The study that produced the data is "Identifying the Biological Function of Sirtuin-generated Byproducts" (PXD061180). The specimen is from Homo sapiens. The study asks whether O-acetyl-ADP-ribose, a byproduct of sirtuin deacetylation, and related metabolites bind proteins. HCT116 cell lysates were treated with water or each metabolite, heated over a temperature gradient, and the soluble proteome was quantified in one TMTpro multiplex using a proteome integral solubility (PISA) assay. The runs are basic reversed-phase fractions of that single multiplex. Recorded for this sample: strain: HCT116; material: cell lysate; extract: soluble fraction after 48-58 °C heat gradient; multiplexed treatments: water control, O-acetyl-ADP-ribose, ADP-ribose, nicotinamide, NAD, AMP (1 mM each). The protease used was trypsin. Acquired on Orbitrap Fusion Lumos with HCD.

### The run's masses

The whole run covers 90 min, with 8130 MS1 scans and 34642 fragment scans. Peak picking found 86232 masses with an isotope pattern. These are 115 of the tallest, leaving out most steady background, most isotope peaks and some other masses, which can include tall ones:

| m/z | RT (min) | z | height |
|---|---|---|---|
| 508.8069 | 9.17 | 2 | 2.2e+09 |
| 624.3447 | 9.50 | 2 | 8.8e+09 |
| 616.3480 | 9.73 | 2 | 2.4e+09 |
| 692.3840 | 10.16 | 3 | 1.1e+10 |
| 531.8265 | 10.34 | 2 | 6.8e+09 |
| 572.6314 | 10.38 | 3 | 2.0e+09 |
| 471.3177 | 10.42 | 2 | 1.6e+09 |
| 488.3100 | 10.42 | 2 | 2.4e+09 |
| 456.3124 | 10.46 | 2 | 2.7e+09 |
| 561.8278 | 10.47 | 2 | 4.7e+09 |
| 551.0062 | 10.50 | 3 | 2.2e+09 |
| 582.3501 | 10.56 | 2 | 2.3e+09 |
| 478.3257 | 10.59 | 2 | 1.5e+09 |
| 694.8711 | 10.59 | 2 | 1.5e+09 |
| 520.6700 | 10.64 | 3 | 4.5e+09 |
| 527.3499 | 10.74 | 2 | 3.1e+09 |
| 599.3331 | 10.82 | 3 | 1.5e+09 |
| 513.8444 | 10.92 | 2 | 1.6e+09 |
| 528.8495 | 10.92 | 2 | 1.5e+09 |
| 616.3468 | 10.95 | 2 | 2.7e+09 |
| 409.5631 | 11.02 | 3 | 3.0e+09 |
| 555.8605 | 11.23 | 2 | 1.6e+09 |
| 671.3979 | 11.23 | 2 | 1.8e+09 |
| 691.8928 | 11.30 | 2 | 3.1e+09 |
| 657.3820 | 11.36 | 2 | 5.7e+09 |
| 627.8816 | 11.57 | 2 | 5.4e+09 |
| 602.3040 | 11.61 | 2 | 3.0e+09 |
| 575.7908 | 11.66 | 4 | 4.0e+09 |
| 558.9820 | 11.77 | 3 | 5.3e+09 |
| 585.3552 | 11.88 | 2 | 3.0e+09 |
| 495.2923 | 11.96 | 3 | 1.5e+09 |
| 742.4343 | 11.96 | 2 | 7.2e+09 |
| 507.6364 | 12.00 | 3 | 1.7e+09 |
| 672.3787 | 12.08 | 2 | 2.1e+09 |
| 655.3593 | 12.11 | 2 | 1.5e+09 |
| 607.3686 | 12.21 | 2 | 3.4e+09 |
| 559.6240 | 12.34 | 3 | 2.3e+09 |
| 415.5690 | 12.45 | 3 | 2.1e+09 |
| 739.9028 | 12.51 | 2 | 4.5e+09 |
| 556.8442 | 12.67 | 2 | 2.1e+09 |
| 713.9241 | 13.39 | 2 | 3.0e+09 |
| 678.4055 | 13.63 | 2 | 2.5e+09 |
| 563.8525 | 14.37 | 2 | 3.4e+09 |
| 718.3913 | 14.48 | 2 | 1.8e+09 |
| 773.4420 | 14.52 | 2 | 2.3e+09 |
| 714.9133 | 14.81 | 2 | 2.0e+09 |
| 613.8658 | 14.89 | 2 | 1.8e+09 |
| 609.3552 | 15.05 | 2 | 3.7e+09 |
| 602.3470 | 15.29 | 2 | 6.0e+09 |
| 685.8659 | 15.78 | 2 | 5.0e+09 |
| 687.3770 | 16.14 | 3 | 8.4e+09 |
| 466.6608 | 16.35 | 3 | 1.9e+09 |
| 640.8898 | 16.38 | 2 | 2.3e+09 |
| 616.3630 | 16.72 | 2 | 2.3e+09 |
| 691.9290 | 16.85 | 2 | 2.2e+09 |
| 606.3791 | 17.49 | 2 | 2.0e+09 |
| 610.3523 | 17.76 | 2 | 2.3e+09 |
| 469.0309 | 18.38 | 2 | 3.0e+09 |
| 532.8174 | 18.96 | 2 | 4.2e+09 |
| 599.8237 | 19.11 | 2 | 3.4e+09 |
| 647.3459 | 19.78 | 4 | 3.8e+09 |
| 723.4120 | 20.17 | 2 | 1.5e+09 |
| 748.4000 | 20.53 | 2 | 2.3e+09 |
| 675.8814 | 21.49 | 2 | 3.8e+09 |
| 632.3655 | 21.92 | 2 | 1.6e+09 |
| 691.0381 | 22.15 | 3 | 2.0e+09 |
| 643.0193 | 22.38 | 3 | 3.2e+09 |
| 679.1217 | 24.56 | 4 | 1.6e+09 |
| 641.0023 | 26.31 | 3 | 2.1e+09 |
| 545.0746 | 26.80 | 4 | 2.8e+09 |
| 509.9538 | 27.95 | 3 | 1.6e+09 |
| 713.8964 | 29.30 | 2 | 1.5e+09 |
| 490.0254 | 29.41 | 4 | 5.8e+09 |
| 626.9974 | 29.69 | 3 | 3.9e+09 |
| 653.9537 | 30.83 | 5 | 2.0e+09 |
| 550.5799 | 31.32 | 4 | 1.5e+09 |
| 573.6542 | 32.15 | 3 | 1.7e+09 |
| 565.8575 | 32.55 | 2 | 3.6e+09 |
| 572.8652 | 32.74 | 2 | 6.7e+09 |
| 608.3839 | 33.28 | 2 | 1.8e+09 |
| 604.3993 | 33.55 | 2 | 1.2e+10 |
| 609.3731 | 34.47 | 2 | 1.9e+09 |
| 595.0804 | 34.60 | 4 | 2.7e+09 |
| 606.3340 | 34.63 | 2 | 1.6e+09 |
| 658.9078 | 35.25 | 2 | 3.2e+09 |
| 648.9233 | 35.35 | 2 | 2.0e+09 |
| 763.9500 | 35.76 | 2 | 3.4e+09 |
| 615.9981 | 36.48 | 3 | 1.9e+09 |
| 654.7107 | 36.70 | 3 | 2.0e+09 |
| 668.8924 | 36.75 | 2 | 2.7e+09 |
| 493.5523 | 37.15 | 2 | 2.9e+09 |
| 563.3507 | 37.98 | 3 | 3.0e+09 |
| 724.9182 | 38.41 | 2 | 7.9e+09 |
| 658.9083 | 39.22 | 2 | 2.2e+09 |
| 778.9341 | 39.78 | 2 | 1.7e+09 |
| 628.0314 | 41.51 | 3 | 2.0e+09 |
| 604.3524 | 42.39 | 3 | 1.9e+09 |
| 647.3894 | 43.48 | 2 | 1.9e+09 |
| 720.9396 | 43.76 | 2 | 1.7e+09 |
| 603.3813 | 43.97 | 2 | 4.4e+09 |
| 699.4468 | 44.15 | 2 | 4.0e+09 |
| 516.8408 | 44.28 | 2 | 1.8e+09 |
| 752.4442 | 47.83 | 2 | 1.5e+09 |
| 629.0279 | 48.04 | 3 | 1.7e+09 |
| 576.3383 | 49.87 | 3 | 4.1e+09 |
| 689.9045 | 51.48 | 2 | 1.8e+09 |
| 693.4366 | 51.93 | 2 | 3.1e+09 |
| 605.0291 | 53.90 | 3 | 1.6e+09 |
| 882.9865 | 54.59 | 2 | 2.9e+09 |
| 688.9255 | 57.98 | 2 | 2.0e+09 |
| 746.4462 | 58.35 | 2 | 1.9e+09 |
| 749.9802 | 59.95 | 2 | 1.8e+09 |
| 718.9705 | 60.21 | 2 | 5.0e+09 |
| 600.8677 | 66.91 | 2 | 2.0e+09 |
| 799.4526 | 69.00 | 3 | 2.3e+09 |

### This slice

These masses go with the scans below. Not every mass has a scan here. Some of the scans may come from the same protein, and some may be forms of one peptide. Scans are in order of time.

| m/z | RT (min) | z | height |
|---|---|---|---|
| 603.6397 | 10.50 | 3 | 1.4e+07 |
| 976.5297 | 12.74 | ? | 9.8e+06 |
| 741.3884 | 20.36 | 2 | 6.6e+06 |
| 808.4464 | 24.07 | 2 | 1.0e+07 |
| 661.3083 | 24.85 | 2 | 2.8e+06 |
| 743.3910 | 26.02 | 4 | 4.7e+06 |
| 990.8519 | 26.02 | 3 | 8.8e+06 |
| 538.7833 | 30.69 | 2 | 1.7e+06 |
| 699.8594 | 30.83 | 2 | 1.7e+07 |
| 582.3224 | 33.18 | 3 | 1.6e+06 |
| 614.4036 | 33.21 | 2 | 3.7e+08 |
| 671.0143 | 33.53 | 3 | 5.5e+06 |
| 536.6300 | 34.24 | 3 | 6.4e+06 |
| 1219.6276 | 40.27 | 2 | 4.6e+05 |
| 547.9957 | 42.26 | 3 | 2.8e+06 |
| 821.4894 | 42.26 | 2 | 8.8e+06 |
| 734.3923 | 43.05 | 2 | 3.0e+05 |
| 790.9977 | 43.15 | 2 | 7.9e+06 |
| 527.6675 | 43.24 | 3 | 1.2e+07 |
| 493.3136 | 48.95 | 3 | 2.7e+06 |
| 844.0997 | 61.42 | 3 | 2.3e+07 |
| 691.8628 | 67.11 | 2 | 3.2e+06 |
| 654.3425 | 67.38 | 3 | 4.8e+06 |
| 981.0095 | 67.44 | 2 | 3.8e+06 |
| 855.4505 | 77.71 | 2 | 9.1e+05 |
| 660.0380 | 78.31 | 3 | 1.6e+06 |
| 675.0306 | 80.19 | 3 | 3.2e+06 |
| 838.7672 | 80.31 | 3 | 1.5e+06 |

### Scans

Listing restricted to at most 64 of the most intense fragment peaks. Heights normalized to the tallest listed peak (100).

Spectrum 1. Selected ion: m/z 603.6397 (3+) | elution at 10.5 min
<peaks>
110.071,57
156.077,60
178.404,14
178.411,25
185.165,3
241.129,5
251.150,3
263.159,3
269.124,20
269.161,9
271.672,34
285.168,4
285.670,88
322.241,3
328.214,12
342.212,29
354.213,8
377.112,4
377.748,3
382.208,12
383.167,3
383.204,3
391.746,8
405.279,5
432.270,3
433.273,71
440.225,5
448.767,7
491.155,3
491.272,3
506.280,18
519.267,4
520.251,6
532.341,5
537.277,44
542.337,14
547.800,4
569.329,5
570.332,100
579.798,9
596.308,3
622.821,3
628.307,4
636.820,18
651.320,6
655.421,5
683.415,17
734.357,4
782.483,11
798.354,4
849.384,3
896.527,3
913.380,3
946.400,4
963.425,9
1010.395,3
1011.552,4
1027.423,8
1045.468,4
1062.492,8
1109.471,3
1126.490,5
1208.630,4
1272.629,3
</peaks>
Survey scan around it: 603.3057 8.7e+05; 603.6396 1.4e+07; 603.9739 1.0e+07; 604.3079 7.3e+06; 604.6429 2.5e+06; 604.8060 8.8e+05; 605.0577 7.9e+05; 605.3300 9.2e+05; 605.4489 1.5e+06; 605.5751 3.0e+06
Peak identities: 156.077 y1 | 269.161 y2 | 383.204 y3 | 440.225 y4 | 537.277 y5 | 651.320 y6 | 798.354 y7 | 913.380 y8 | 1027.423 y9 | 1126.490 y10 | 433.273 b1 | 570.332 b2 | 285.670 b2(2+) | 683.415 b3 | 342.212 b3(2+) | 782.483 b4 | 391.746 b4(2+) | 896.527 b5 | 448.767 b5(2+) | 1011.552 b6 | 506.280 b6(2+) | 579.798 b7(2+) | 1272.629 b8 | 636.820 b8(2+) | 251.150 y2-H2O | 520.251 y5-NH3 | 734.357 y7-CH4SO | 849.384 y8-CH4SO | 963.425 y9-CH4SO | 1010.395 y9-NH3 | 1062.492 y10-CH4SO | 1109.471 y10-NH3 | 1208.630 b8-CH4SO | 628.307 b8-NH3(2+) | 405.279 a1 | 542.337 a2 | 655.421 a3 | 269.124 NPG internal | 377.112 NDM(+15.99) internal | 382.208 PGNL internal | 383.167 NPGN internal | 491.155 NDM(+15.99)N internal | 110.071 imm. H
Leading candidate: (+304.21)-QHIVNDM(+15.99)NPGNLH, probability 99%
Source protein: Protein NDRG1 (NDRG1, Q92597)

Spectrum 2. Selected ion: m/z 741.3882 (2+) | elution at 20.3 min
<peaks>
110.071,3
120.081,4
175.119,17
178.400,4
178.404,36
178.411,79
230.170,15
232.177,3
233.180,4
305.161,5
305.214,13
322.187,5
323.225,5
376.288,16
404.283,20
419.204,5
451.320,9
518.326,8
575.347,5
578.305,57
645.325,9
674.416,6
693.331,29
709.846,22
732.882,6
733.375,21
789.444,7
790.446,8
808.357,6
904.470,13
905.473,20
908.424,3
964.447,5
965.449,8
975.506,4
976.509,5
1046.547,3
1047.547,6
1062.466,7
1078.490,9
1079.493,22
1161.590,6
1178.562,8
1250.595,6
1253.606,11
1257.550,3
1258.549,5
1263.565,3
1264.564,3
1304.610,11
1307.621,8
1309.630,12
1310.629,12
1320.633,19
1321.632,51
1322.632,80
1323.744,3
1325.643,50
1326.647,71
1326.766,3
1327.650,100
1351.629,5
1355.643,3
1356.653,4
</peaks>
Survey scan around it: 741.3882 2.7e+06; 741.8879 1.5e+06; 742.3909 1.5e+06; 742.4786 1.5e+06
Peak identities: 175.119 y1 | 322.187 y2 | 578.305 y5 | 693.331 y6 | 808.357 y7 | 964.447 y9 | 1078.490 y10 | 404.283 b1 | 518.326 b2 | 575.347 b3 | 674.416 b4 | 789.444 b5 | 904.470 b6 | 975.506 b7 | 1046.547 b8 | 305.161 y2-NH3 | 419.204 y3-NH3 | 376.288 a1 | 120.081 imm. F | 305.214 cleaved tag
Leading candidate: (+304.21)-VNGVDDAANFR, probability 99%
Source protein: Unconventional myosin-Ib (MYO1B, O43795)

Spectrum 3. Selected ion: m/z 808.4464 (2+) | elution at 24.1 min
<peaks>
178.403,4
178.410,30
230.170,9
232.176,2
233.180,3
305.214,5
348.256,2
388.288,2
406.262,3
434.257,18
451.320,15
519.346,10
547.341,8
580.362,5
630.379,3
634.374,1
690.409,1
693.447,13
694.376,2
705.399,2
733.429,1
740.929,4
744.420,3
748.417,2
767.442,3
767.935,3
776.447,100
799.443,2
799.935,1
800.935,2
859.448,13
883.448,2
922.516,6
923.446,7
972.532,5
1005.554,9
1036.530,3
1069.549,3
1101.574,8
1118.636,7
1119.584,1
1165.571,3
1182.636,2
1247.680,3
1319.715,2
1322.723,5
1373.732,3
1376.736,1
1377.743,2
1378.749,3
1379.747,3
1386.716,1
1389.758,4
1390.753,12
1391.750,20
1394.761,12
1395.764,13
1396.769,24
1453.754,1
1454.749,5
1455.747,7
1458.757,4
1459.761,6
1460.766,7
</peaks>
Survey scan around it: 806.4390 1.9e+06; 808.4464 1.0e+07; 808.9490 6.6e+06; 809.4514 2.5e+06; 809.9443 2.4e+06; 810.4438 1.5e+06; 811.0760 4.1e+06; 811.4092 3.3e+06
Peak identities: 451.320 y1 | 580.362 y2 | 693.447 y3 | 922.516 y5 | 1069.549 y6 | 1182.636 y7 | 434.257 b1 | 547.341 b2 | 694.376 b3 | 923.446 b5 | 1036.530 b6 | 1165.571 b7 | 1005.554 y6-CH4SO | 1118.636 y7-CH4SO | 630.379 b3-CH4SO | 744.420 b4-CH4SO | 859.448 b5-CH4SO | 972.532 b6-CH4SO | 1101.574 b7-CH4SO | 406.262 a1 | 519.346 a2 | 776.447 precursor-CH4SO(2+) | 799.443 precursor-H2O(2+) | 799.935 precursor-NH3(2+) | 305.214 cleaved tag
Leading candidate: (+304.21)-EIM(+15.99)NDLEK(+304.21), probability 99%
Source protein: DNA mismatch repair protein Msh2 (MSH2, P43246)

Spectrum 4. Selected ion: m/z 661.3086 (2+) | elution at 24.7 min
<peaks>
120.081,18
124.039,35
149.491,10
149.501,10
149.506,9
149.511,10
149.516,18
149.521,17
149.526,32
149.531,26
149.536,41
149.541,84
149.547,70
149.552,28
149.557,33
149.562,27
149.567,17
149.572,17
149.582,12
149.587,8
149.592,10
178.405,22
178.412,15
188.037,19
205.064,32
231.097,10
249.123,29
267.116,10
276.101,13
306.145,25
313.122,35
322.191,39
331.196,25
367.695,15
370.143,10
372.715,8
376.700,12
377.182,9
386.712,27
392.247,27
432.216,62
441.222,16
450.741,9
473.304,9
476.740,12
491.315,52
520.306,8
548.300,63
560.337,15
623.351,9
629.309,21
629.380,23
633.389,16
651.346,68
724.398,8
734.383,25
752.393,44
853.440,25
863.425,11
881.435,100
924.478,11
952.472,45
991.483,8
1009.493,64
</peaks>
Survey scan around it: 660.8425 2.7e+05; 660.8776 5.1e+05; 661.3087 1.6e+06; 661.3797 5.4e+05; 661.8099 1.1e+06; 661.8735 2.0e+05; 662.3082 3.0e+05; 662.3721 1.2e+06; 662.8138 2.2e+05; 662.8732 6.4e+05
Peak identities: 313.122 y2 | 370.143 y3 | 392.247 b1 | 491.315 b2 | 651.346 b3 | 752.393 b4 | 881.435 b5 | 952.472 b6 | 1009.493 b7 | 249.123 y2-CH4SO | 306.145 y3-CH4SO | 377.182 y4-CH4SO | 473.304 b2-H2O | 734.383 b4-H2O | 863.425 b5-H2O | 991.483 b7-H2O | 623.351 a3 | 724.398 a4 | 853.440 a5 | 924.478 a6 | 629.309 precursor-CH4SO(2+) | 276.101 AGM(+15.99) internal | 120.081 imm. F
Leading candidate: (+304.21)-SVC(+57.02)TEAGM(+15.99)F, probability 99%
Source protein: 26S proteasome regulatory subunit 7 (PSMC2, P35998)

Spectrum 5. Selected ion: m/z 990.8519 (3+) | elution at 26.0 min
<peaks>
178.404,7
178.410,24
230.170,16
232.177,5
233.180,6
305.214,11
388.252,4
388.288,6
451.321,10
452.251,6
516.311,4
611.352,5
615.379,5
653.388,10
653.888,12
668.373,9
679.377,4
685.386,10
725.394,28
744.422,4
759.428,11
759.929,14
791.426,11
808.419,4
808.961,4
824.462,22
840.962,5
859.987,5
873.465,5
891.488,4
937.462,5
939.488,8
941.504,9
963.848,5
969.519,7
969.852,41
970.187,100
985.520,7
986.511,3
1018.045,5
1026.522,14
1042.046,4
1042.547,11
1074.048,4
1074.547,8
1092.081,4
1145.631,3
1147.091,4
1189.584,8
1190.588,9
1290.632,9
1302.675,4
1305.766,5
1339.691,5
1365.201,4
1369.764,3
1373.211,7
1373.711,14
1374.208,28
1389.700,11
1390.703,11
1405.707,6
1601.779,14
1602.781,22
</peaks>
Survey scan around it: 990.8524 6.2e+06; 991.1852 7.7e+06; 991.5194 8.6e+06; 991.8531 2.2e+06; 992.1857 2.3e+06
Peak identities: 451.321 y1 | 611.352 y2 | 668.373 y3 | 725.394 y4 | 824.462 y5 | 939.488 y6 | 1026.522 y7 | 1189.584 y8 | 1290.632 y9 | 1389.700 y10 | 1601.779 y12 | 452.251 b1 | 679.377 b3 | 808.419 b4 | 937.462 b5 | 1369.764 b6 | 685.386 b6(2+) | 791.426 b8(2+) | 840.962 b9(2+) | 891.488 b10(2+) | 1074.048 b13(2+) | 516.311 b2-CH4SO | 615.379 b3-CH4SO | 744.422 b4-CH4SO | 873.465 b5-CH4SO | 1305.766 b6-CH4SO | 969.519 precursor-CH4SO(3+) | 305.214 cleaved tag | 1074.547 b13(2+) 13C | 1190.588 y8 13C | 1390.703 y10 13C | 1602.781 y12 13C
Leading candidate: (+304.21)-M(+15.99)QVEEK(+304.21)PDVTYSDVGGC(+57.02)K(+304.21), probability 99%
Source protein: 26S proteasome regulatory subunit 7 (PSMC2, P35998)

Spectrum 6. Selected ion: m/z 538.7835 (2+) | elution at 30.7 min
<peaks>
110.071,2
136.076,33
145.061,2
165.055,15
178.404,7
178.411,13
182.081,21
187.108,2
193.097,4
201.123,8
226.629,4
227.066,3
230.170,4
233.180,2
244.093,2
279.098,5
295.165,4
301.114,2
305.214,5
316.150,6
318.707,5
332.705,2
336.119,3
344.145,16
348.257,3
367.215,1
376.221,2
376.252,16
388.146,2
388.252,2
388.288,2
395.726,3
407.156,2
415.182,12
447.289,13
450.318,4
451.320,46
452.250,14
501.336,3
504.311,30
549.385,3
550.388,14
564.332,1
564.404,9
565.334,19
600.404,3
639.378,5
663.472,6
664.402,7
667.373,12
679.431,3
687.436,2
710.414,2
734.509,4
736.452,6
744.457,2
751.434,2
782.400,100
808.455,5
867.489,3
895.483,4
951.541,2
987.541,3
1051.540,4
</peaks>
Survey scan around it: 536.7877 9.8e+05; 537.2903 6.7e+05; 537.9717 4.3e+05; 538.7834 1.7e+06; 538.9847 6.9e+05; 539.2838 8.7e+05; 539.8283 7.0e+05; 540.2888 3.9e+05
Peak identities: 182.081 y1 | 295.165 y2 | 376.252 b1 | 447.289 b2 | 504.311 b3 | 667.373 b4 | 782.400 b5 | 895.483 b6 | 348.257 a1 | 639.378 a4 | 867.489 a6 | 279.098 YD internal | 336.119 GYD internal | 407.156 AGYD internal | 136.076 imm. Y | 305.214 cleaved tag
Leading candidate: (+304.21)-AAGYDLY, probability 98%
Source protein: Deoxyuridine 5'-triphosphate nucleotidohydrolase, mitochondrial (DUT, P33316)

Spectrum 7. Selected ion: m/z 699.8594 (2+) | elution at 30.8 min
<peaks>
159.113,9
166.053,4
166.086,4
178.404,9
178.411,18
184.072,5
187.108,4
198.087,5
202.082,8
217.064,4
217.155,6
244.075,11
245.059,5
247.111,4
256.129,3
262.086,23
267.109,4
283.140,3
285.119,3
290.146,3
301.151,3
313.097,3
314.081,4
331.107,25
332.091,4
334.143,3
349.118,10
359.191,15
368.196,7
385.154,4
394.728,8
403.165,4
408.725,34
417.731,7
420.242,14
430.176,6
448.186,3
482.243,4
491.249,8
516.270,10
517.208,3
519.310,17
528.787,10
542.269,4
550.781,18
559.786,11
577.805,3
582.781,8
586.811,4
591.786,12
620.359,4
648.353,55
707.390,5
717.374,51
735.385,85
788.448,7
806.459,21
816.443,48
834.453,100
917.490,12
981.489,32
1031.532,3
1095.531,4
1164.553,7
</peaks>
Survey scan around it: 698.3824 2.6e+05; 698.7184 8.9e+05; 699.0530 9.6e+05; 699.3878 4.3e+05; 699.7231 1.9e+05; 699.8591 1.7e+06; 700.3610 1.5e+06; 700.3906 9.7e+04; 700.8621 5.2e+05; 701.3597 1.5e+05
Peak identities: 217.155 y2 | 420.242 b1 | 519.310 b2 | 648.353 b3 | 735.385 b4 | 834.453 b5 | 981.489 b6 | 1095.531 b7 | 717.374 b4-H2O | 816.443 b5-H2O | 917.490 b6-CH4SO | 1031.532 b7-CH4SO | 1164.553 b8-H2O | 620.359 a3 | 707.390 a4 | 806.459 a5 | 159.113 SV-CO internal | 184.072 NS-H2O internal | 187.108 SV internal | 202.082 NS internal | 247.111 VM(+15.99) internal | 262.086 M(+15.99)N internal | 283.140 NSV-H2O internal | 301.151 NSV internal | 331.107 M(+15.99)NS-H2O internal | 334.143 SVM(+15.99) internal | 349.118 M(+15.99)NS internal | 448.186 SVM(+15.99)N internal
Leading candidate: (+304.21)-DVESVM(+15.99)NSVV, probability 99%
Source protein: Eukaryotic translation initiation factor 3 subunit M (EIF3M, Q7L2H7)

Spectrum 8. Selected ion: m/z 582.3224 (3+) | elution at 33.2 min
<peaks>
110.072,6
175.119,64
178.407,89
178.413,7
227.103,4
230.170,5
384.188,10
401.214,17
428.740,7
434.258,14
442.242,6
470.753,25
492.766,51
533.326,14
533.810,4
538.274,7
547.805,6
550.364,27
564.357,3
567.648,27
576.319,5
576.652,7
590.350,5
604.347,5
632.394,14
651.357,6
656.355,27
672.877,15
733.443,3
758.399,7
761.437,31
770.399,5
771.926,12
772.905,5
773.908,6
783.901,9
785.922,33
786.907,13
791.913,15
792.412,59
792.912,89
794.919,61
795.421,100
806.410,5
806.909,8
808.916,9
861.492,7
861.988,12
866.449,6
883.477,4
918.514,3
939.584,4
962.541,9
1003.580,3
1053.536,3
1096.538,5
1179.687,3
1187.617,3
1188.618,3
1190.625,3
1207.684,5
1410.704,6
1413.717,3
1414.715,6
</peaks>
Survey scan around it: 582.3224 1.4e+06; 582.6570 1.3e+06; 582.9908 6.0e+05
Peak identities: no ion series assigned
Leading candidate: unknown

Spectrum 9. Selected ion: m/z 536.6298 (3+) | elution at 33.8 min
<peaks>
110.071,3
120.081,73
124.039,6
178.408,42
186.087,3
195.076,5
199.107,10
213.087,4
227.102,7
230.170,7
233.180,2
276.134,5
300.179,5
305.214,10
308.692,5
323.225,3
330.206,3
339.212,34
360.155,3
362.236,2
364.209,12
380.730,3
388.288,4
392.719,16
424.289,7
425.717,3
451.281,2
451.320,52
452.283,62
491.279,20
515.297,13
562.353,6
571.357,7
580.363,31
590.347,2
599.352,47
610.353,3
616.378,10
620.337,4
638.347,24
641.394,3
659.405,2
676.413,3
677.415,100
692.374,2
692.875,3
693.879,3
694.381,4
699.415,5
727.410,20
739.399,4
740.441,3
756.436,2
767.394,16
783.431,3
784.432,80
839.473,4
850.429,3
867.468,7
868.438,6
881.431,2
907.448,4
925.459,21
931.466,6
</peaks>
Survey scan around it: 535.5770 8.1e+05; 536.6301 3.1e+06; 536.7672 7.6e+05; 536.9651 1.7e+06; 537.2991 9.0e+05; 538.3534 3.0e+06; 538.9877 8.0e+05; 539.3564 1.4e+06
Peak identities: 451.320 y1 | 580.363 y2 | 677.415 y3 | 339.212 y3(2+) | 452.283 b1 | 599.352 b2 | 727.410 b3 | 784.432 b4 | 931.466 b5 | 562.353 y2-H2O | 659.405 y3-H2O | 330.206 y3-H2O(2+) | 867.468 b5-CH4SO | 424.289 a1 | 571.357 a2 | 699.415 a3 | 756.436 a4 | 515.297 precursor-CH4SO(3+) | 186.087 QG internal | 199.107 PE-CO internal | 227.102 PE internal | 276.134 FQ internal | 120.081 imm. F | 305.214 cleaved tag
Leading candidate: (+304.21)-FFQGM(+15.99)PEK(+304.21), probability 99%
Source protein: DNA mismatch repair protein Msh2 (MSH2, P43246)

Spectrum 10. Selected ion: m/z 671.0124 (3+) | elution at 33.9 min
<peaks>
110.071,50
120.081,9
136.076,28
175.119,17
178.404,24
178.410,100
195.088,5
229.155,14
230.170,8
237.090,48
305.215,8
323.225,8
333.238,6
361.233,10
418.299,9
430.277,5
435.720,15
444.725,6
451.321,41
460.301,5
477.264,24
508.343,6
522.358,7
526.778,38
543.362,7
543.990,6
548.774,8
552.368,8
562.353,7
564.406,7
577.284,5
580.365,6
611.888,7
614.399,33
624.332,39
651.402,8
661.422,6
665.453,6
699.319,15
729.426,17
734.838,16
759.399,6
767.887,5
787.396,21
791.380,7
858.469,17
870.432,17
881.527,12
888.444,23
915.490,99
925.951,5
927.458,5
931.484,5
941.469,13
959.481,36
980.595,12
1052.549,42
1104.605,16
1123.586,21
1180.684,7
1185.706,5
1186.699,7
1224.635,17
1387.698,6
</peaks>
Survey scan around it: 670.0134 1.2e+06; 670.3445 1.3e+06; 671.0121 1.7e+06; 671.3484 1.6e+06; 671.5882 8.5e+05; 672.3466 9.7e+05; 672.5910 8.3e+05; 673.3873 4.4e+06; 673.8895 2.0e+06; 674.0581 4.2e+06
Peak identities: 175.119 y1 | 430.277 y4 | 543.362 y5 | 614.399 y6 | 729.426 y7 | 858.469 y8 | 915.490 y9 | 1052.549 y10 | 526.778 y10(2+) | 1123.586 y11 | 1224.635 y12 | 1387.698 y13 | 767.887 y14(2+) | 477.264 b2 | 624.332 b3 | 787.396 b4 | 888.444 b5 | 959.481 b6 | 548.774 b7(2+) | 577.284 b8(2+) | 699.319 b10(2+) | 734.838 b11(2+) | 791.380 b12(2+) | 870.432 b5-H2O | 941.469 b6-H2O | 759.399 a4 | 931.484 a6 | 195.088 HG internal | 110.071 imm. H | 120.081 imm. F | 136.076 imm. Y | 305.215 cleaved tag
Leading candidate: (+304.21)-GDFYTAHGEDALLAAR, probability 99%
Source protein: DNA mismatch repair protein Msh2 (MSH2, P43246)

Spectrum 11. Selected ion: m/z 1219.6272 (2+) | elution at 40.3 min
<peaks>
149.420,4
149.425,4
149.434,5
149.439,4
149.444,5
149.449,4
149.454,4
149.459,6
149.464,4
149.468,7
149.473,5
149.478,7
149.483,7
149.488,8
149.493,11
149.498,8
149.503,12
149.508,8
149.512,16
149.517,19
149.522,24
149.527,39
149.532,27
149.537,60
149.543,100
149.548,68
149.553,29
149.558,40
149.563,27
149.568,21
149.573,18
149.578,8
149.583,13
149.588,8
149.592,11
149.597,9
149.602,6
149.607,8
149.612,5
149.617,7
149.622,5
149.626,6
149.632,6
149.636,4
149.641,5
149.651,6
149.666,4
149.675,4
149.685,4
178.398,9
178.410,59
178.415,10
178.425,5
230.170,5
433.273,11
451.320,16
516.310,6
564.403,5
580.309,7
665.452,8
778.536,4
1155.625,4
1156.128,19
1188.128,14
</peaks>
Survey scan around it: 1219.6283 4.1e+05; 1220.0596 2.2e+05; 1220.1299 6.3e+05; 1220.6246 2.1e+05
Peak identities: 451.320 y1 | 564.403 y2 | 665.452 y3 | 778.536 y4 | 433.273 b1 | 580.309 b2 | 516.310 b2-CH4SO
Leading candidate: (+304.21)-QM(+15.99)PFTEM(+15.99)SEENITIK(+304.21), probability 90%
Source protein: DNA mismatch repair protein Msh2 (MSH2, P43246)

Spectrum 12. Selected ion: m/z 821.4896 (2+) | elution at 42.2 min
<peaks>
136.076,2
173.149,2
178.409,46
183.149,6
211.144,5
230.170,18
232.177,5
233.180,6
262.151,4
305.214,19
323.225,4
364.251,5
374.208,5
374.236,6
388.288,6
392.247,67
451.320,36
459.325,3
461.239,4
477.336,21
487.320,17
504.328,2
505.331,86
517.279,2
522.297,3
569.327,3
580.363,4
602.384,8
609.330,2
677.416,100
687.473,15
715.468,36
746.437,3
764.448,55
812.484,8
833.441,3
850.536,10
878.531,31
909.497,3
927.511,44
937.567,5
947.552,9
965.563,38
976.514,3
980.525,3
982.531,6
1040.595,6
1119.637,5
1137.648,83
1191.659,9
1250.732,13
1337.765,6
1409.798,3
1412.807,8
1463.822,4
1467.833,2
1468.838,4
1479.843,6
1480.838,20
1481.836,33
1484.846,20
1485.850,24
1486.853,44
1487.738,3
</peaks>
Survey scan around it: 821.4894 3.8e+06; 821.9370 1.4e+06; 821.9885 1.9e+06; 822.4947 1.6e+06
Peak identities: 451.320 y1 | 580.363 y2 | 677.416 y3 | 764.448 y4 | 927.511 y5 | 1040.595 y6 | 1137.648 y7 | 569.327 y7(2+) | 1250.732 y8 | 392.247 b1 | 505.331 b2 | 602.384 b3 | 715.468 b4 | 878.531 b5 | 965.563 b6 | 1191.659 b8 | 746.437 y4-H2O | 909.497 y5-H2O | 1119.637 y7-H2O | 487.320 b2-H2O | 947.552 b6-H2O | 364.251 a1 | 477.336 a2 | 687.473 a4 | 850.536 a5 | 937.567 a6 | 812.484 precursor-H2O(2+) | 183.149 LP-CO internal | 211.144 LP internal | 374.208 PIY internal | 461.239 PIYS internal | 136.076 imm. Y | 305.214 cleaved tag
Leading candidate: (+304.21)-SLPIYSPEK(+304.21), probability 99%
Source protein: Unconventional myosin-Ib (MYO1B, O43795)

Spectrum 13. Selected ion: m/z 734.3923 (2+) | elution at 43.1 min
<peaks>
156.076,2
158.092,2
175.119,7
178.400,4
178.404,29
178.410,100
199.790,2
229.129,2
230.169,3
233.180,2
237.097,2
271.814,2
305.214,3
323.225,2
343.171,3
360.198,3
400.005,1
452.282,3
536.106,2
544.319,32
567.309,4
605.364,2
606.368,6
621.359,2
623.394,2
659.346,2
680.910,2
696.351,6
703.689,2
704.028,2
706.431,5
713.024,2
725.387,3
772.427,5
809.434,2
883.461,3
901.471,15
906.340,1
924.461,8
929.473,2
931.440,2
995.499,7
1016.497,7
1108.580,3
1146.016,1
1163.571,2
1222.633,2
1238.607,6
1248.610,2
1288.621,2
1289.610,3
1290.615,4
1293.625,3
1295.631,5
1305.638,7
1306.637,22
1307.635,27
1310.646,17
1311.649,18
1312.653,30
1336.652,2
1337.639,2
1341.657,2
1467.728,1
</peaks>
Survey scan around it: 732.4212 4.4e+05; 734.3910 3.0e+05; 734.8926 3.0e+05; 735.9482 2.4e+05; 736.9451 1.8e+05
Peak identities: 175.119 y1 | 360.198 y4 | 544.319 y6 | 659.346 y7 | 772.427 y8 | 901.471 y9 | 1016.497 y10 | 452.282 b1 | 567.309 b2 | 696.351 b3 | 809.434 b4 | 924.461 b5 | 995.499 b6 | 1108.580 b7 | 1222.633 b9 | 158.092 y1-NH3 | 229.129 y2-NH3 | 343.171 y4-NH3 | 883.461 y9-H2O | 725.387 precursor-H2O(2+) | 305.214 cleaved tag
Leading candidate: (+304.21)-FDEIDAIGGAR, probability 99%
Source protein: 26S proteasome regulatory subunit 7 (PSMC2, P35998)

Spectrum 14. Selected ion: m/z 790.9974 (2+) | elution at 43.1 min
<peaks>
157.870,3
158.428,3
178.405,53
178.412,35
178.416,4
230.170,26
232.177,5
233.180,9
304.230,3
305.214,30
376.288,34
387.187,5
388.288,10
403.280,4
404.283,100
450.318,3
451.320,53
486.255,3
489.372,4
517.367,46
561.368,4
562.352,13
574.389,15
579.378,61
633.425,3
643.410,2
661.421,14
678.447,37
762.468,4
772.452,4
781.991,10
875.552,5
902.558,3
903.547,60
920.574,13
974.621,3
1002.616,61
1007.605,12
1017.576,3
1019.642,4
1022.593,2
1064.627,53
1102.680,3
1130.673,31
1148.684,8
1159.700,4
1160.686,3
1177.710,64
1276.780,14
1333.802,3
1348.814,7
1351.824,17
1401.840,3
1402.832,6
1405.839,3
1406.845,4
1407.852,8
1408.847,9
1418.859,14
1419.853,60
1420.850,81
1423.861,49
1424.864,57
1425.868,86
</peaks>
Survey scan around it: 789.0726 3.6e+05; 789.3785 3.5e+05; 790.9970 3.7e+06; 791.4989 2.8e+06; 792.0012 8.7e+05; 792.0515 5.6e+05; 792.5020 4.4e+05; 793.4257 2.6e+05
Peak identities: 451.320 y1 | 579.378 y2 | 678.447 y3 | 920.574 y5 | 1007.605 y6 | 1064.627 y7 | 1177.710 y8 | 404.283 b1 | 517.367 b2 | 574.389 b3 | 661.421 b4 | 903.547 b6 | 1002.616 b7 | 1130.673 b8 | 561.368 y2-H2O | 562.352 y2-NH3 | 902.558 y5-H2O | 1159.700 y8-H2O | 1160.686 y8-NH3 | 643.410 b4-H2O | 772.452 b5-H2O | 376.288 a1 | 489.372 a2 | 633.425 a4 | 875.552 a6 | 974.621 a7 | 1102.680 a8 | 781.991 precursor-H2O(2+) | 387.187 IGSE internal | 305.214 cleaved tag
Leading candidate: (+304.21)-VIGSELVQK(+304.21), probability 99%
Source protein: 26S proteasome regulatory subunit 7 (PSMC2, P35998)

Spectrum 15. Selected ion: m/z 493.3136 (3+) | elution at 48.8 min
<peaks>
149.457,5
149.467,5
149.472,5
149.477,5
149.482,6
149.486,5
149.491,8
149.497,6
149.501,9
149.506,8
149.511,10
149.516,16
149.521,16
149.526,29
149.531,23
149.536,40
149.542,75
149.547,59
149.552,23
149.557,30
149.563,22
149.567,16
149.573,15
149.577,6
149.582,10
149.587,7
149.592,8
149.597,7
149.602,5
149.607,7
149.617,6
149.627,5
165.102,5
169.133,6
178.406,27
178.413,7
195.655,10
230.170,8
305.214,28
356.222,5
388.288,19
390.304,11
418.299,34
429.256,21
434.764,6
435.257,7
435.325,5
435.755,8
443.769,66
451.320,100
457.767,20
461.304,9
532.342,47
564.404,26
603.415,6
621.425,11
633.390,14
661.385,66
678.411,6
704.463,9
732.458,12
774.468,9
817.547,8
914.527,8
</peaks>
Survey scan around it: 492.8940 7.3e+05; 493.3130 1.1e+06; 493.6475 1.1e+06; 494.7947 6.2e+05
Peak identities: 451.320 y1 | 564.404 y2 | 621.425 y3 | 704.463 y4 | 817.547 y5 | 418.299 b1 | 532.342 b2 | 661.385 b3 | 774.468 b4 | 914.527 b6 | 603.415 y3-H2O | 390.304 a1 | 633.390 a3 | 305.214 cleaved tag
Leading candidate: (+304.21)-INELT(-18.01)GIK(+304.21), probability 90%
Source protein: 26S proteasome regulatory subunit 7 (PSMC2, P35998)

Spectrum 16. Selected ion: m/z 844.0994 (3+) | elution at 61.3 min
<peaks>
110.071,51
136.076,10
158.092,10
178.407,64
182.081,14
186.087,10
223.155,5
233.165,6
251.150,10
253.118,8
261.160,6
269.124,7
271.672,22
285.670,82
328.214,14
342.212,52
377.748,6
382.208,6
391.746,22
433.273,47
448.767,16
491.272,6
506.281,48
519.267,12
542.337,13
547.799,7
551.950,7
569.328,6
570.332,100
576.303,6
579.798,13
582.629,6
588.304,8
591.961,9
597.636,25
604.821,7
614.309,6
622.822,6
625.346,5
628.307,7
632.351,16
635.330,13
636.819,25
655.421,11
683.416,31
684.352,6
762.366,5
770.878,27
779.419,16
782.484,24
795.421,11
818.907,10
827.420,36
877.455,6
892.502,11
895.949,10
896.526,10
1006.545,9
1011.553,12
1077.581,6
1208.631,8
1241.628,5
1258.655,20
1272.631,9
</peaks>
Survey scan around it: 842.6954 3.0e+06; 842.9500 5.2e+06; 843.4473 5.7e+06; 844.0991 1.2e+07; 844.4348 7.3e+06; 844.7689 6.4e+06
Compared with scan 1, the neutral mass is about 721.38 Da heavier. Shared peaks include scan 1's b4(2+), b5, b5(2+), b6, b6(2+), b7(2+), b8 and b8(2+). Shifted by that mass: that scan's y1 to 877.455 (y7 here), y5 to 1258.655 (y11 here).
Peak identities: 182.081 y1 | 253.118 y2 | 877.455 y7 | 1258.655 y11 | 433.273 b1 | 570.332 b2 | 285.670 b2(2+) | 683.416 b3 | 342.212 b3(2+) | 782.484 b4 | 391.746 b4(2+) | 896.526 b5 | 448.767 b5(2+) | 1011.553 b6 | 506.281 b6(2+) | 579.798 b7(2+) | 1272.631 b8 | 636.819 b8(2+) | 770.878 b11(2+) | 827.420 b12(2+) | 895.949 b13(2+) | 1241.628 y11-NH3 | 1208.631 b8-CH4SO | 628.307 b8-NH3(2+) | 762.366 b11-NH3(2+) | 818.907 b12-NH3(2+) | 542.337 a2 | 655.421 a3 | 158.092 NA-CO internal | 186.087 NA internal | 223.155 HI-CO internal | 233.165 LF-CO internal | 251.150 HI internal | 261.160 LF internal | 269.124 NPG internal | 382.208 PGNL internal | 519.267 PGNLH internal | 632.351 PGNLHL internal | 110.071 imm. H | 136.076 imm. Y
Leading candidate: (+304.21)-QHIVNDM(+15.99)NPGNLHLFINAY, probability 99%
Source protein: Protein NDRG1 (NDRG1, Q92597)

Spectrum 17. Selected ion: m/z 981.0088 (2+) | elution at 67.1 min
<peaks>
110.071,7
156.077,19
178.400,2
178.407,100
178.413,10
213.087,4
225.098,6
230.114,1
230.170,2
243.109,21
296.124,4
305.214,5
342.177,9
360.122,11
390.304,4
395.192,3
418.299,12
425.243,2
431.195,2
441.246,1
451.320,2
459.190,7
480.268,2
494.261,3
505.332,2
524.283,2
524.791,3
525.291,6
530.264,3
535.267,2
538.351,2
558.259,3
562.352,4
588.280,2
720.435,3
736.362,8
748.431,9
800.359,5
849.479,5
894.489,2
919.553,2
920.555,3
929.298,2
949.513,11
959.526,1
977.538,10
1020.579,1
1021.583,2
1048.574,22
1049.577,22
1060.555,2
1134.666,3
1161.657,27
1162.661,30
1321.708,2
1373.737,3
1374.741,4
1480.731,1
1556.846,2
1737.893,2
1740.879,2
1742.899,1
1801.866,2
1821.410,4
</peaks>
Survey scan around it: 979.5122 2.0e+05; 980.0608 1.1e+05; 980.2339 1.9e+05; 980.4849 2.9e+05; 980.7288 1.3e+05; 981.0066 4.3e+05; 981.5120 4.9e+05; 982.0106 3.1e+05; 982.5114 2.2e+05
Peak identities: 156.077 y1 | 243.109 y2 | 342.177 y3 | 441.246 y4 | 588.280 y5 | 800.359 y7 | 418.299 b1 | 505.332 b2 | 562.352 b3 | 748.431 b4 | 849.479 b5 | 977.538 b6 | 1048.574 b7 | 1161.657 b8 | 1373.737 b10 | 225.098 y2-H2O | 524.283 y5-CH4SO | 736.362 y7-CH4SO | 959.526 b6-H2O | 390.304 a1 | 720.435 a4 | 1020.579 a7 | 360.122 PDM(+15.99) internal | 459.190 PDM(+15.99)V internal | 558.259 PDM(+15.99)VV internal | 110.071 imm. H | 305.214 cleaved tag | 1049.577 b7 13C | 1162.661 b8 13C | 1374.741 b10 13C
Leading candidate: (+304.21)-ISGWTQALPDM(+15.99)VVSH, probability 99%
Source protein: Protein NDRG1 (NDRG1, Q92597)

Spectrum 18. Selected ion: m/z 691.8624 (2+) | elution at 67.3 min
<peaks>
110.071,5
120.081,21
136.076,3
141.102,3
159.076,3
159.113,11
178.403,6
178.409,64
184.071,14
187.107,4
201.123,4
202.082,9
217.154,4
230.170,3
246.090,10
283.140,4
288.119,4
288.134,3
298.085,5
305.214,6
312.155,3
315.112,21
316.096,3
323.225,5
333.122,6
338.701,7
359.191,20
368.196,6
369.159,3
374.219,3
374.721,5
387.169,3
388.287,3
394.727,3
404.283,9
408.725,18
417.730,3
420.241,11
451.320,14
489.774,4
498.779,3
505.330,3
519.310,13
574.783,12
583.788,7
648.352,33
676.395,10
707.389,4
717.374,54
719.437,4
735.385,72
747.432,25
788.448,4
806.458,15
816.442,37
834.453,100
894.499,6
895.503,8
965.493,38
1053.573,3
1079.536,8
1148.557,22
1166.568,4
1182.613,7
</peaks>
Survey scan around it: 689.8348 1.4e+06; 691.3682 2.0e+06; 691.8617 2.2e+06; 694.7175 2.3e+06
Compared with scan 7, the neutral mass is about 15.99 Da lighter. Shared peaks include that scan's b1, b2, b3, b4, b5 and y2. Shifted by that mass: scan 7's b6 to 965.493, b7 to 1079.536.
Peak identities: 217.154 y2 | 420.241 b1 | 519.310 b2 | 648.352 b3 | 735.385 b4 | 834.453 b5 | 965.493 b6 | 1079.536 b7 | 1166.568 b8 | 717.374 b4-H2O | 816.442 b5-H2O | 1148.557 b8-H2O | 707.389 a4 | 806.458 a5 | 159.113 SV-CO internal | 184.071 NS-H2O internal | 187.107 SV internal | 202.082 NS internal | 246.090 MN internal | 315.112 MNS-H2O internal | 333.122 MNS internal | 305.214 cleaved tag
Leading candidate: (+304.21)-DVESVMNSVV, probability 99%
Source protein: Eukaryotic translation initiation factor 3 subunit M (EIF3M, Q7L2H7)

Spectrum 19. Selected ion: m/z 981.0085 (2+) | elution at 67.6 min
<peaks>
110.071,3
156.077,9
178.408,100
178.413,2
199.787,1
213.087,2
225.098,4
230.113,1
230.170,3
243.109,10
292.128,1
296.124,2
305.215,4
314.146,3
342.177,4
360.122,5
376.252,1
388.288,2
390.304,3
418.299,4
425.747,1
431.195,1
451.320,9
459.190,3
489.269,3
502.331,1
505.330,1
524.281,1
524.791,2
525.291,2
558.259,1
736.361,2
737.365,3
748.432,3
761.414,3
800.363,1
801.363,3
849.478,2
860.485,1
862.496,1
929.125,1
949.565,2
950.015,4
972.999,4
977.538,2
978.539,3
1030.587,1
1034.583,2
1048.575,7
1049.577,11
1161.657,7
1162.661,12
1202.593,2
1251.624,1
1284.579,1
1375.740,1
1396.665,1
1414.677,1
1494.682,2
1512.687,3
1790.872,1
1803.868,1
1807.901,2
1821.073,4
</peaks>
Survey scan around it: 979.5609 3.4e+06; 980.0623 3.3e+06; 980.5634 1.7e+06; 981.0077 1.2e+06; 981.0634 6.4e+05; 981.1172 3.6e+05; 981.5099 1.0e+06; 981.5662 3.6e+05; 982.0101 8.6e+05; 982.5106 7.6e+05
Same precursor as scan 17. Shared peaks include that scan's b5, b6, b7, b8, y1, y2, y3 and y7.
Peak identities: 156.077 y1 | 243.109 y2 | 342.177 y3 | 800.363 y7 | 418.299 b1 | 505.330 b2 | 748.432 b4 | 849.478 b5 | 977.538 b6 | 1048.575 b7 | 1161.657 b8 | 225.098 y2-H2O | 524.281 y5-CH4SO | 736.361 y7-CH4SO | 390.304 a1 | 360.122 PDM(+15.99) internal | 459.190 PDM(+15.99)V internal | 558.259 PDM(+15.99)VV internal | 110.071 imm. H | 305.215 cleaved tag
Leading candidate: (+304.21)-ISGWTQALPDM(+15.99)VVSH, probability 98%
Source protein: Protein NDRG1 (NDRG1, Q92597)

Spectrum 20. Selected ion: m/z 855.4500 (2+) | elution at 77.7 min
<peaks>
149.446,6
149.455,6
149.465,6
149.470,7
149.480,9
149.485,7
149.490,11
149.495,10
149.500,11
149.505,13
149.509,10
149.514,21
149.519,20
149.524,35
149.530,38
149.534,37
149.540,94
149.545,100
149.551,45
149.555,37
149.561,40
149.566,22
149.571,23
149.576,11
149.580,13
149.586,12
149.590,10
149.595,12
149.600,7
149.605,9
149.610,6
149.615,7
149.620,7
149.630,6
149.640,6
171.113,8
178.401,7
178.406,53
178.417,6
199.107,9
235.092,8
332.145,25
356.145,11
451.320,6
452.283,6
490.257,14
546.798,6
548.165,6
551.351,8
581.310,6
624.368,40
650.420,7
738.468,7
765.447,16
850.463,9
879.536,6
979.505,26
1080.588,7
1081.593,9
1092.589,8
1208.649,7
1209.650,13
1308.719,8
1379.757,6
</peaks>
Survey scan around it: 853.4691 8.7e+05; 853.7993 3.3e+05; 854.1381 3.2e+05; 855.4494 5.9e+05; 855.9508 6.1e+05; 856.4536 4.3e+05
Peak identities: 235.092 y2 | 332.145 y3 | 452.283 b1 | 551.351 b2 | 650.420 b3 | 765.447 b4 | 1080.588 b7 | 1208.649 b8 | 1081.593 b7 13C
Leading candidate: (+304.21)-FVVDLSDQVAPTD, probability 80% or none of these, probability 20%
Source protein: 26S proteasome regulatory subunit 7 (PSMC2, P35998), if the peptide is right

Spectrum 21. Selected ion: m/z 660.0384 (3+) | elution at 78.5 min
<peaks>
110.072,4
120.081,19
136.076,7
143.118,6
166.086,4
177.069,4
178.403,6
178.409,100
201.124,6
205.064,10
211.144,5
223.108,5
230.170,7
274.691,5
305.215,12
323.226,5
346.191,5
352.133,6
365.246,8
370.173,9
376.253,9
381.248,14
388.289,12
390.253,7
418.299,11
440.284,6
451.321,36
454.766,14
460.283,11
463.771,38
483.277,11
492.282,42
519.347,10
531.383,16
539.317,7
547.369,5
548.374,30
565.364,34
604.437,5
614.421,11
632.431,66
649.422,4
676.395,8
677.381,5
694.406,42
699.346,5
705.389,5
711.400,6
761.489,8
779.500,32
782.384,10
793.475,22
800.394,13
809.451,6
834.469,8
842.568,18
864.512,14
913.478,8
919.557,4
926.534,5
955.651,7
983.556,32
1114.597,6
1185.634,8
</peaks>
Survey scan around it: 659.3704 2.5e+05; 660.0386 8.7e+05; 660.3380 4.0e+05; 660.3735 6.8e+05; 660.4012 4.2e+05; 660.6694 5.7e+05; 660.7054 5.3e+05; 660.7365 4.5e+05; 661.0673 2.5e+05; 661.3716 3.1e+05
Peak identities: 451.321 y1 | 565.364 y2 | 694.406 y3 | 793.475 y4 | 864.512 y5 | 418.299 b1 | 531.383 b2 | 632.431 b3 | 779.500 b4 | 926.534 b5 | 983.556 b6 | 1114.597 b7 | 1185.634 b8 | 676.395 y3-H2O | 677.381 y3-NH3 | 614.421 b3-H2O | 761.489 b4-H2O | 919.557 b6-CH4SO | 604.437 a3 | 177.069 M(+15.99)G-CO internal | 205.064 M(+15.99)G internal | 352.133 FM(+15.99)G internal | 120.081 imm. F | 305.215 cleaved tag
Leading candidate: (+304.21)-LLTFM(+15.99)GMAVENK(+304.21), probability 99%
Source protein: Eukaryotic translation initiation factor 3 subunit M (EIF3M, Q7L2H7)

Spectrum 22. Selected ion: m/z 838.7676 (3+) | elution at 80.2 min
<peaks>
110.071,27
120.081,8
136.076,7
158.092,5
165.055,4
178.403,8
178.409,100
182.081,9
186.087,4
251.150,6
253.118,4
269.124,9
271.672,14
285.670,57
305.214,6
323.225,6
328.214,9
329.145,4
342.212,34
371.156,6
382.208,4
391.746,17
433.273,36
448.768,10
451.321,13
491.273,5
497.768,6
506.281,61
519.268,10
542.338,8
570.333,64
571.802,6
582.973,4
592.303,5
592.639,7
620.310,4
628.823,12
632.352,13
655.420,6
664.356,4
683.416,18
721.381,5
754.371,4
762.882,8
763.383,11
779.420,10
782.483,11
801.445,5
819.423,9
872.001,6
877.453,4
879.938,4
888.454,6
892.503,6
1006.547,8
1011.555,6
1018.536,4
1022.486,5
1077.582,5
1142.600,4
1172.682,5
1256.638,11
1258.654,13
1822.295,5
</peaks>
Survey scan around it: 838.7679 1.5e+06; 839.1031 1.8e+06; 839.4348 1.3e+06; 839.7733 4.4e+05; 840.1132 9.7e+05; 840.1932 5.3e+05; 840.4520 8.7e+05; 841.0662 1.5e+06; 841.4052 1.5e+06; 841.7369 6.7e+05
Against scan 16, the neutral mass is about 16.00 Da lighter. Shared peaks include scan 16's b4(2+), b5(2+), b6, b6(2+), y1, y2, y7 and y11. Shifted by that mass, divided by the ion's charge: scan 16's b7(2+) to 571.802, b8 to 1256.638, b8(2+) to 628.823, b11(2+) to 762.882, b12(2+) to 819.423.
Peak identities: 182.081 y1 | 253.118 y2 | 877.453 y7 | 1258.654 y11 | 433.273 b1 | 570.333 b2 | 285.670 b2(2+) | 683.416 b3 | 342.212 b3(2+) | 782.483 b4 | 391.746 b4(2+) | 448.768 b5(2+) | 1011.555 b6 | 506.281 b6(2+) | 1142.600 b7 | 571.802 b7(2+) | 1256.638 b8 | 628.823 b8(2+) | 762.882 b11(2+) | 819.423 b12(2+) | 497.768 b6-NH3(2+) | 620.310 b8-NH3(2+) | 754.371 b11-NH3(2+) | 542.338 a2 | 655.420 a3 | 158.092 NA-CO internal | 186.087 NA internal | 251.150 HI internal | 269.124 NPG internal | 329.145 VND internal | 382.208 PGNL internal | 519.268 PGNLH internal | 632.352 PGNLHL internal | 110.071 imm. H | 120.081 imm. F | 136.076 imm. Y | 305.214 cleaved tag | 763.383 b11(2+) 13C
Leading candidate: (+304.21)-QHIVNDMNPGNLHLFINAY, probability 99%
Source protein: Protein NDRG1 (NDRG1, Q92597)

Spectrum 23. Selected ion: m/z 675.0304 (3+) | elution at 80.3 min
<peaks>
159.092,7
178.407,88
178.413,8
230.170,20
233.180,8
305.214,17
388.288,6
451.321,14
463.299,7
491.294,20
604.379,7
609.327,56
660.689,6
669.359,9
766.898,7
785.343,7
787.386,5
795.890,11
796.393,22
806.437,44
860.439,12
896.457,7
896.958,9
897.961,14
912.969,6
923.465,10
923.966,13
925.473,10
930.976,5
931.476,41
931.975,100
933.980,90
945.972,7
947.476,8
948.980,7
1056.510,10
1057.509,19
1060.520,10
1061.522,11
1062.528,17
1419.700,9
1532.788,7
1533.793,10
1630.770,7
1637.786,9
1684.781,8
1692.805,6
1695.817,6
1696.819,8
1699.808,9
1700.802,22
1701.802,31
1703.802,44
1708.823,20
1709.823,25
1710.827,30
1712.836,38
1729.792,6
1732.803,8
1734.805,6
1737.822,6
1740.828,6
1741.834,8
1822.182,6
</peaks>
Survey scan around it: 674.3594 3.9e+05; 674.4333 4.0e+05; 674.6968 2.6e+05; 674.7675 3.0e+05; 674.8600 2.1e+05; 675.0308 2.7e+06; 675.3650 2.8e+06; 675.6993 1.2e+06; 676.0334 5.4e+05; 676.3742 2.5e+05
Peak identities: no ion series assigned
Leading candidate: none found

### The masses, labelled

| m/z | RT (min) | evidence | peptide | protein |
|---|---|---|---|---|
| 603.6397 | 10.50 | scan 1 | (+304.21)-QHIVNDM(+15.99)NPGNLH | NDRG1 |
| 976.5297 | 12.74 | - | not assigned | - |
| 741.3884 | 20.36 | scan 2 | (+304.21)-VNGVDDAANFR | MYO1B |
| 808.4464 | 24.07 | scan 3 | (+304.21)-EIM(+15.99)NDLEK(+304.21) | MSH2 |
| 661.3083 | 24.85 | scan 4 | (+304.21)-SVC(+57.02)TEAGM(+15.99)F | PSMC2 |
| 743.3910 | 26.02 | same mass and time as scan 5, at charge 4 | (+304.21)-M(+15.99)QVEEK(+304.21)PDVTYSDVGGC(+57.02)K(+304.21) | PSMC2 |
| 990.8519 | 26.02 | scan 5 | (+304.21)-M(+15.99)QVEEK(+304.21)PDVTYSDVGGC(+57.02)K(+304.21) | PSMC2 |
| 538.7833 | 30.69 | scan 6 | (+304.21)-AAGYDLY | DUT |
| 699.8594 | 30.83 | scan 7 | (+304.21)-DVESVM(+15.99)NSVV | EIF3M |
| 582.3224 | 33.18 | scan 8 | not assigned | - |
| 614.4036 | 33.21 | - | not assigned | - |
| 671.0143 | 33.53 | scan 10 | (+304.21)-GDFYTAHGEDALLAAR | MSH2 |
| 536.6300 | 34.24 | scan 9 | (+304.21)-FFQGM(+15.99)PEK(+304.21) | MSH2 |
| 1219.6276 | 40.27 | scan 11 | (+304.21)-QM(+15.99)PFTEM(+15.99)SEENITIK(+304.21) | MSH2 |
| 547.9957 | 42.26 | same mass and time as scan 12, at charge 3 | (+304.21)-SLPIYSPEK(+304.21) | MYO1B |
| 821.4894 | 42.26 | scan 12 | (+304.21)-SLPIYSPEK(+304.21) | MYO1B |
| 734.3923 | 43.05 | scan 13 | (+304.21)-FDEIDAIGGAR | PSMC2 |
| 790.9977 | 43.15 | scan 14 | (+304.21)-VIGSELVQK(+304.21) | PSMC2 |
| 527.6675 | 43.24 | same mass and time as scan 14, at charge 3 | (+304.21)-VIGSELVQK(+304.21) | PSMC2 |
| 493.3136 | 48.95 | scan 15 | (+304.21)-INELT(-18.01)GIK(+304.21) | PSMC2 |
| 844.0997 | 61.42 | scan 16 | (+304.21)-QHIVNDM(+15.99)NPGNLHLFINAY | NDRG1 |
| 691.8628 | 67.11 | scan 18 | (+304.21)-DVESVMNSVV | EIF3M |
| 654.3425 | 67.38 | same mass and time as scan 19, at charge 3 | (+304.21)-ISGWTQALPDM(+15.99)VVSH | NDRG1 |
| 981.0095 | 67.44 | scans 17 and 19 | (+304.21)-ISGWTQALPDM(+15.99)VVSH | NDRG1 |
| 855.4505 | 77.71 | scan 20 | (+304.21)-FVVDLSDQVAPTD (uncertain) | PSMC2, if the peptide is right |
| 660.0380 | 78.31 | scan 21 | (+304.21)-LLTFM(+15.99)GMAVENK(+304.21) | EIF3M |
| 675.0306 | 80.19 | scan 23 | not assigned | - |
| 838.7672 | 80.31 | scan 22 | (+304.21)-QHIVNDMNPGNLHLFINAY | NDRG1 |

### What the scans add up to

- Scans 1, 16, 17, 19 and 22: 3 peptides of Protein NDRG1 (NDRG1, Q92597). These scans cover residues 180-194 and 213-231 of its 394 residues.
- Scans 2 and 12: 2 peptides of Unconventional myosin-Ib (MYO1B, O43795). These scans cover residues 60-68 and 242-252 of its 1136 residues.
- Scans 3, 9, 10 and 11: 4 peptides of DNA mismatch repair protein Msh2 (MSH2, P43246). These scans cover residues 22-29, 40-55, 483-490 and 893-907 of its 934 residues.
- Scans 4, 5, 13, 14 and 15: 5 peptides of 26S proteasome regulatory subunit 7 (PSMC2, P35998). These scans cover residues 59-66, 164-181, 240-248, 274-284 and 387-395 of its 433 residues. Scan 20 may belong here too.
- Scans 7, 18 and 21: 2 peptides of Eukaryotic translation initiation factor 3 subunit M (EIF3M, Q7L2H7). These scans cover residues 59-68 and 279-290 of its 374 residues.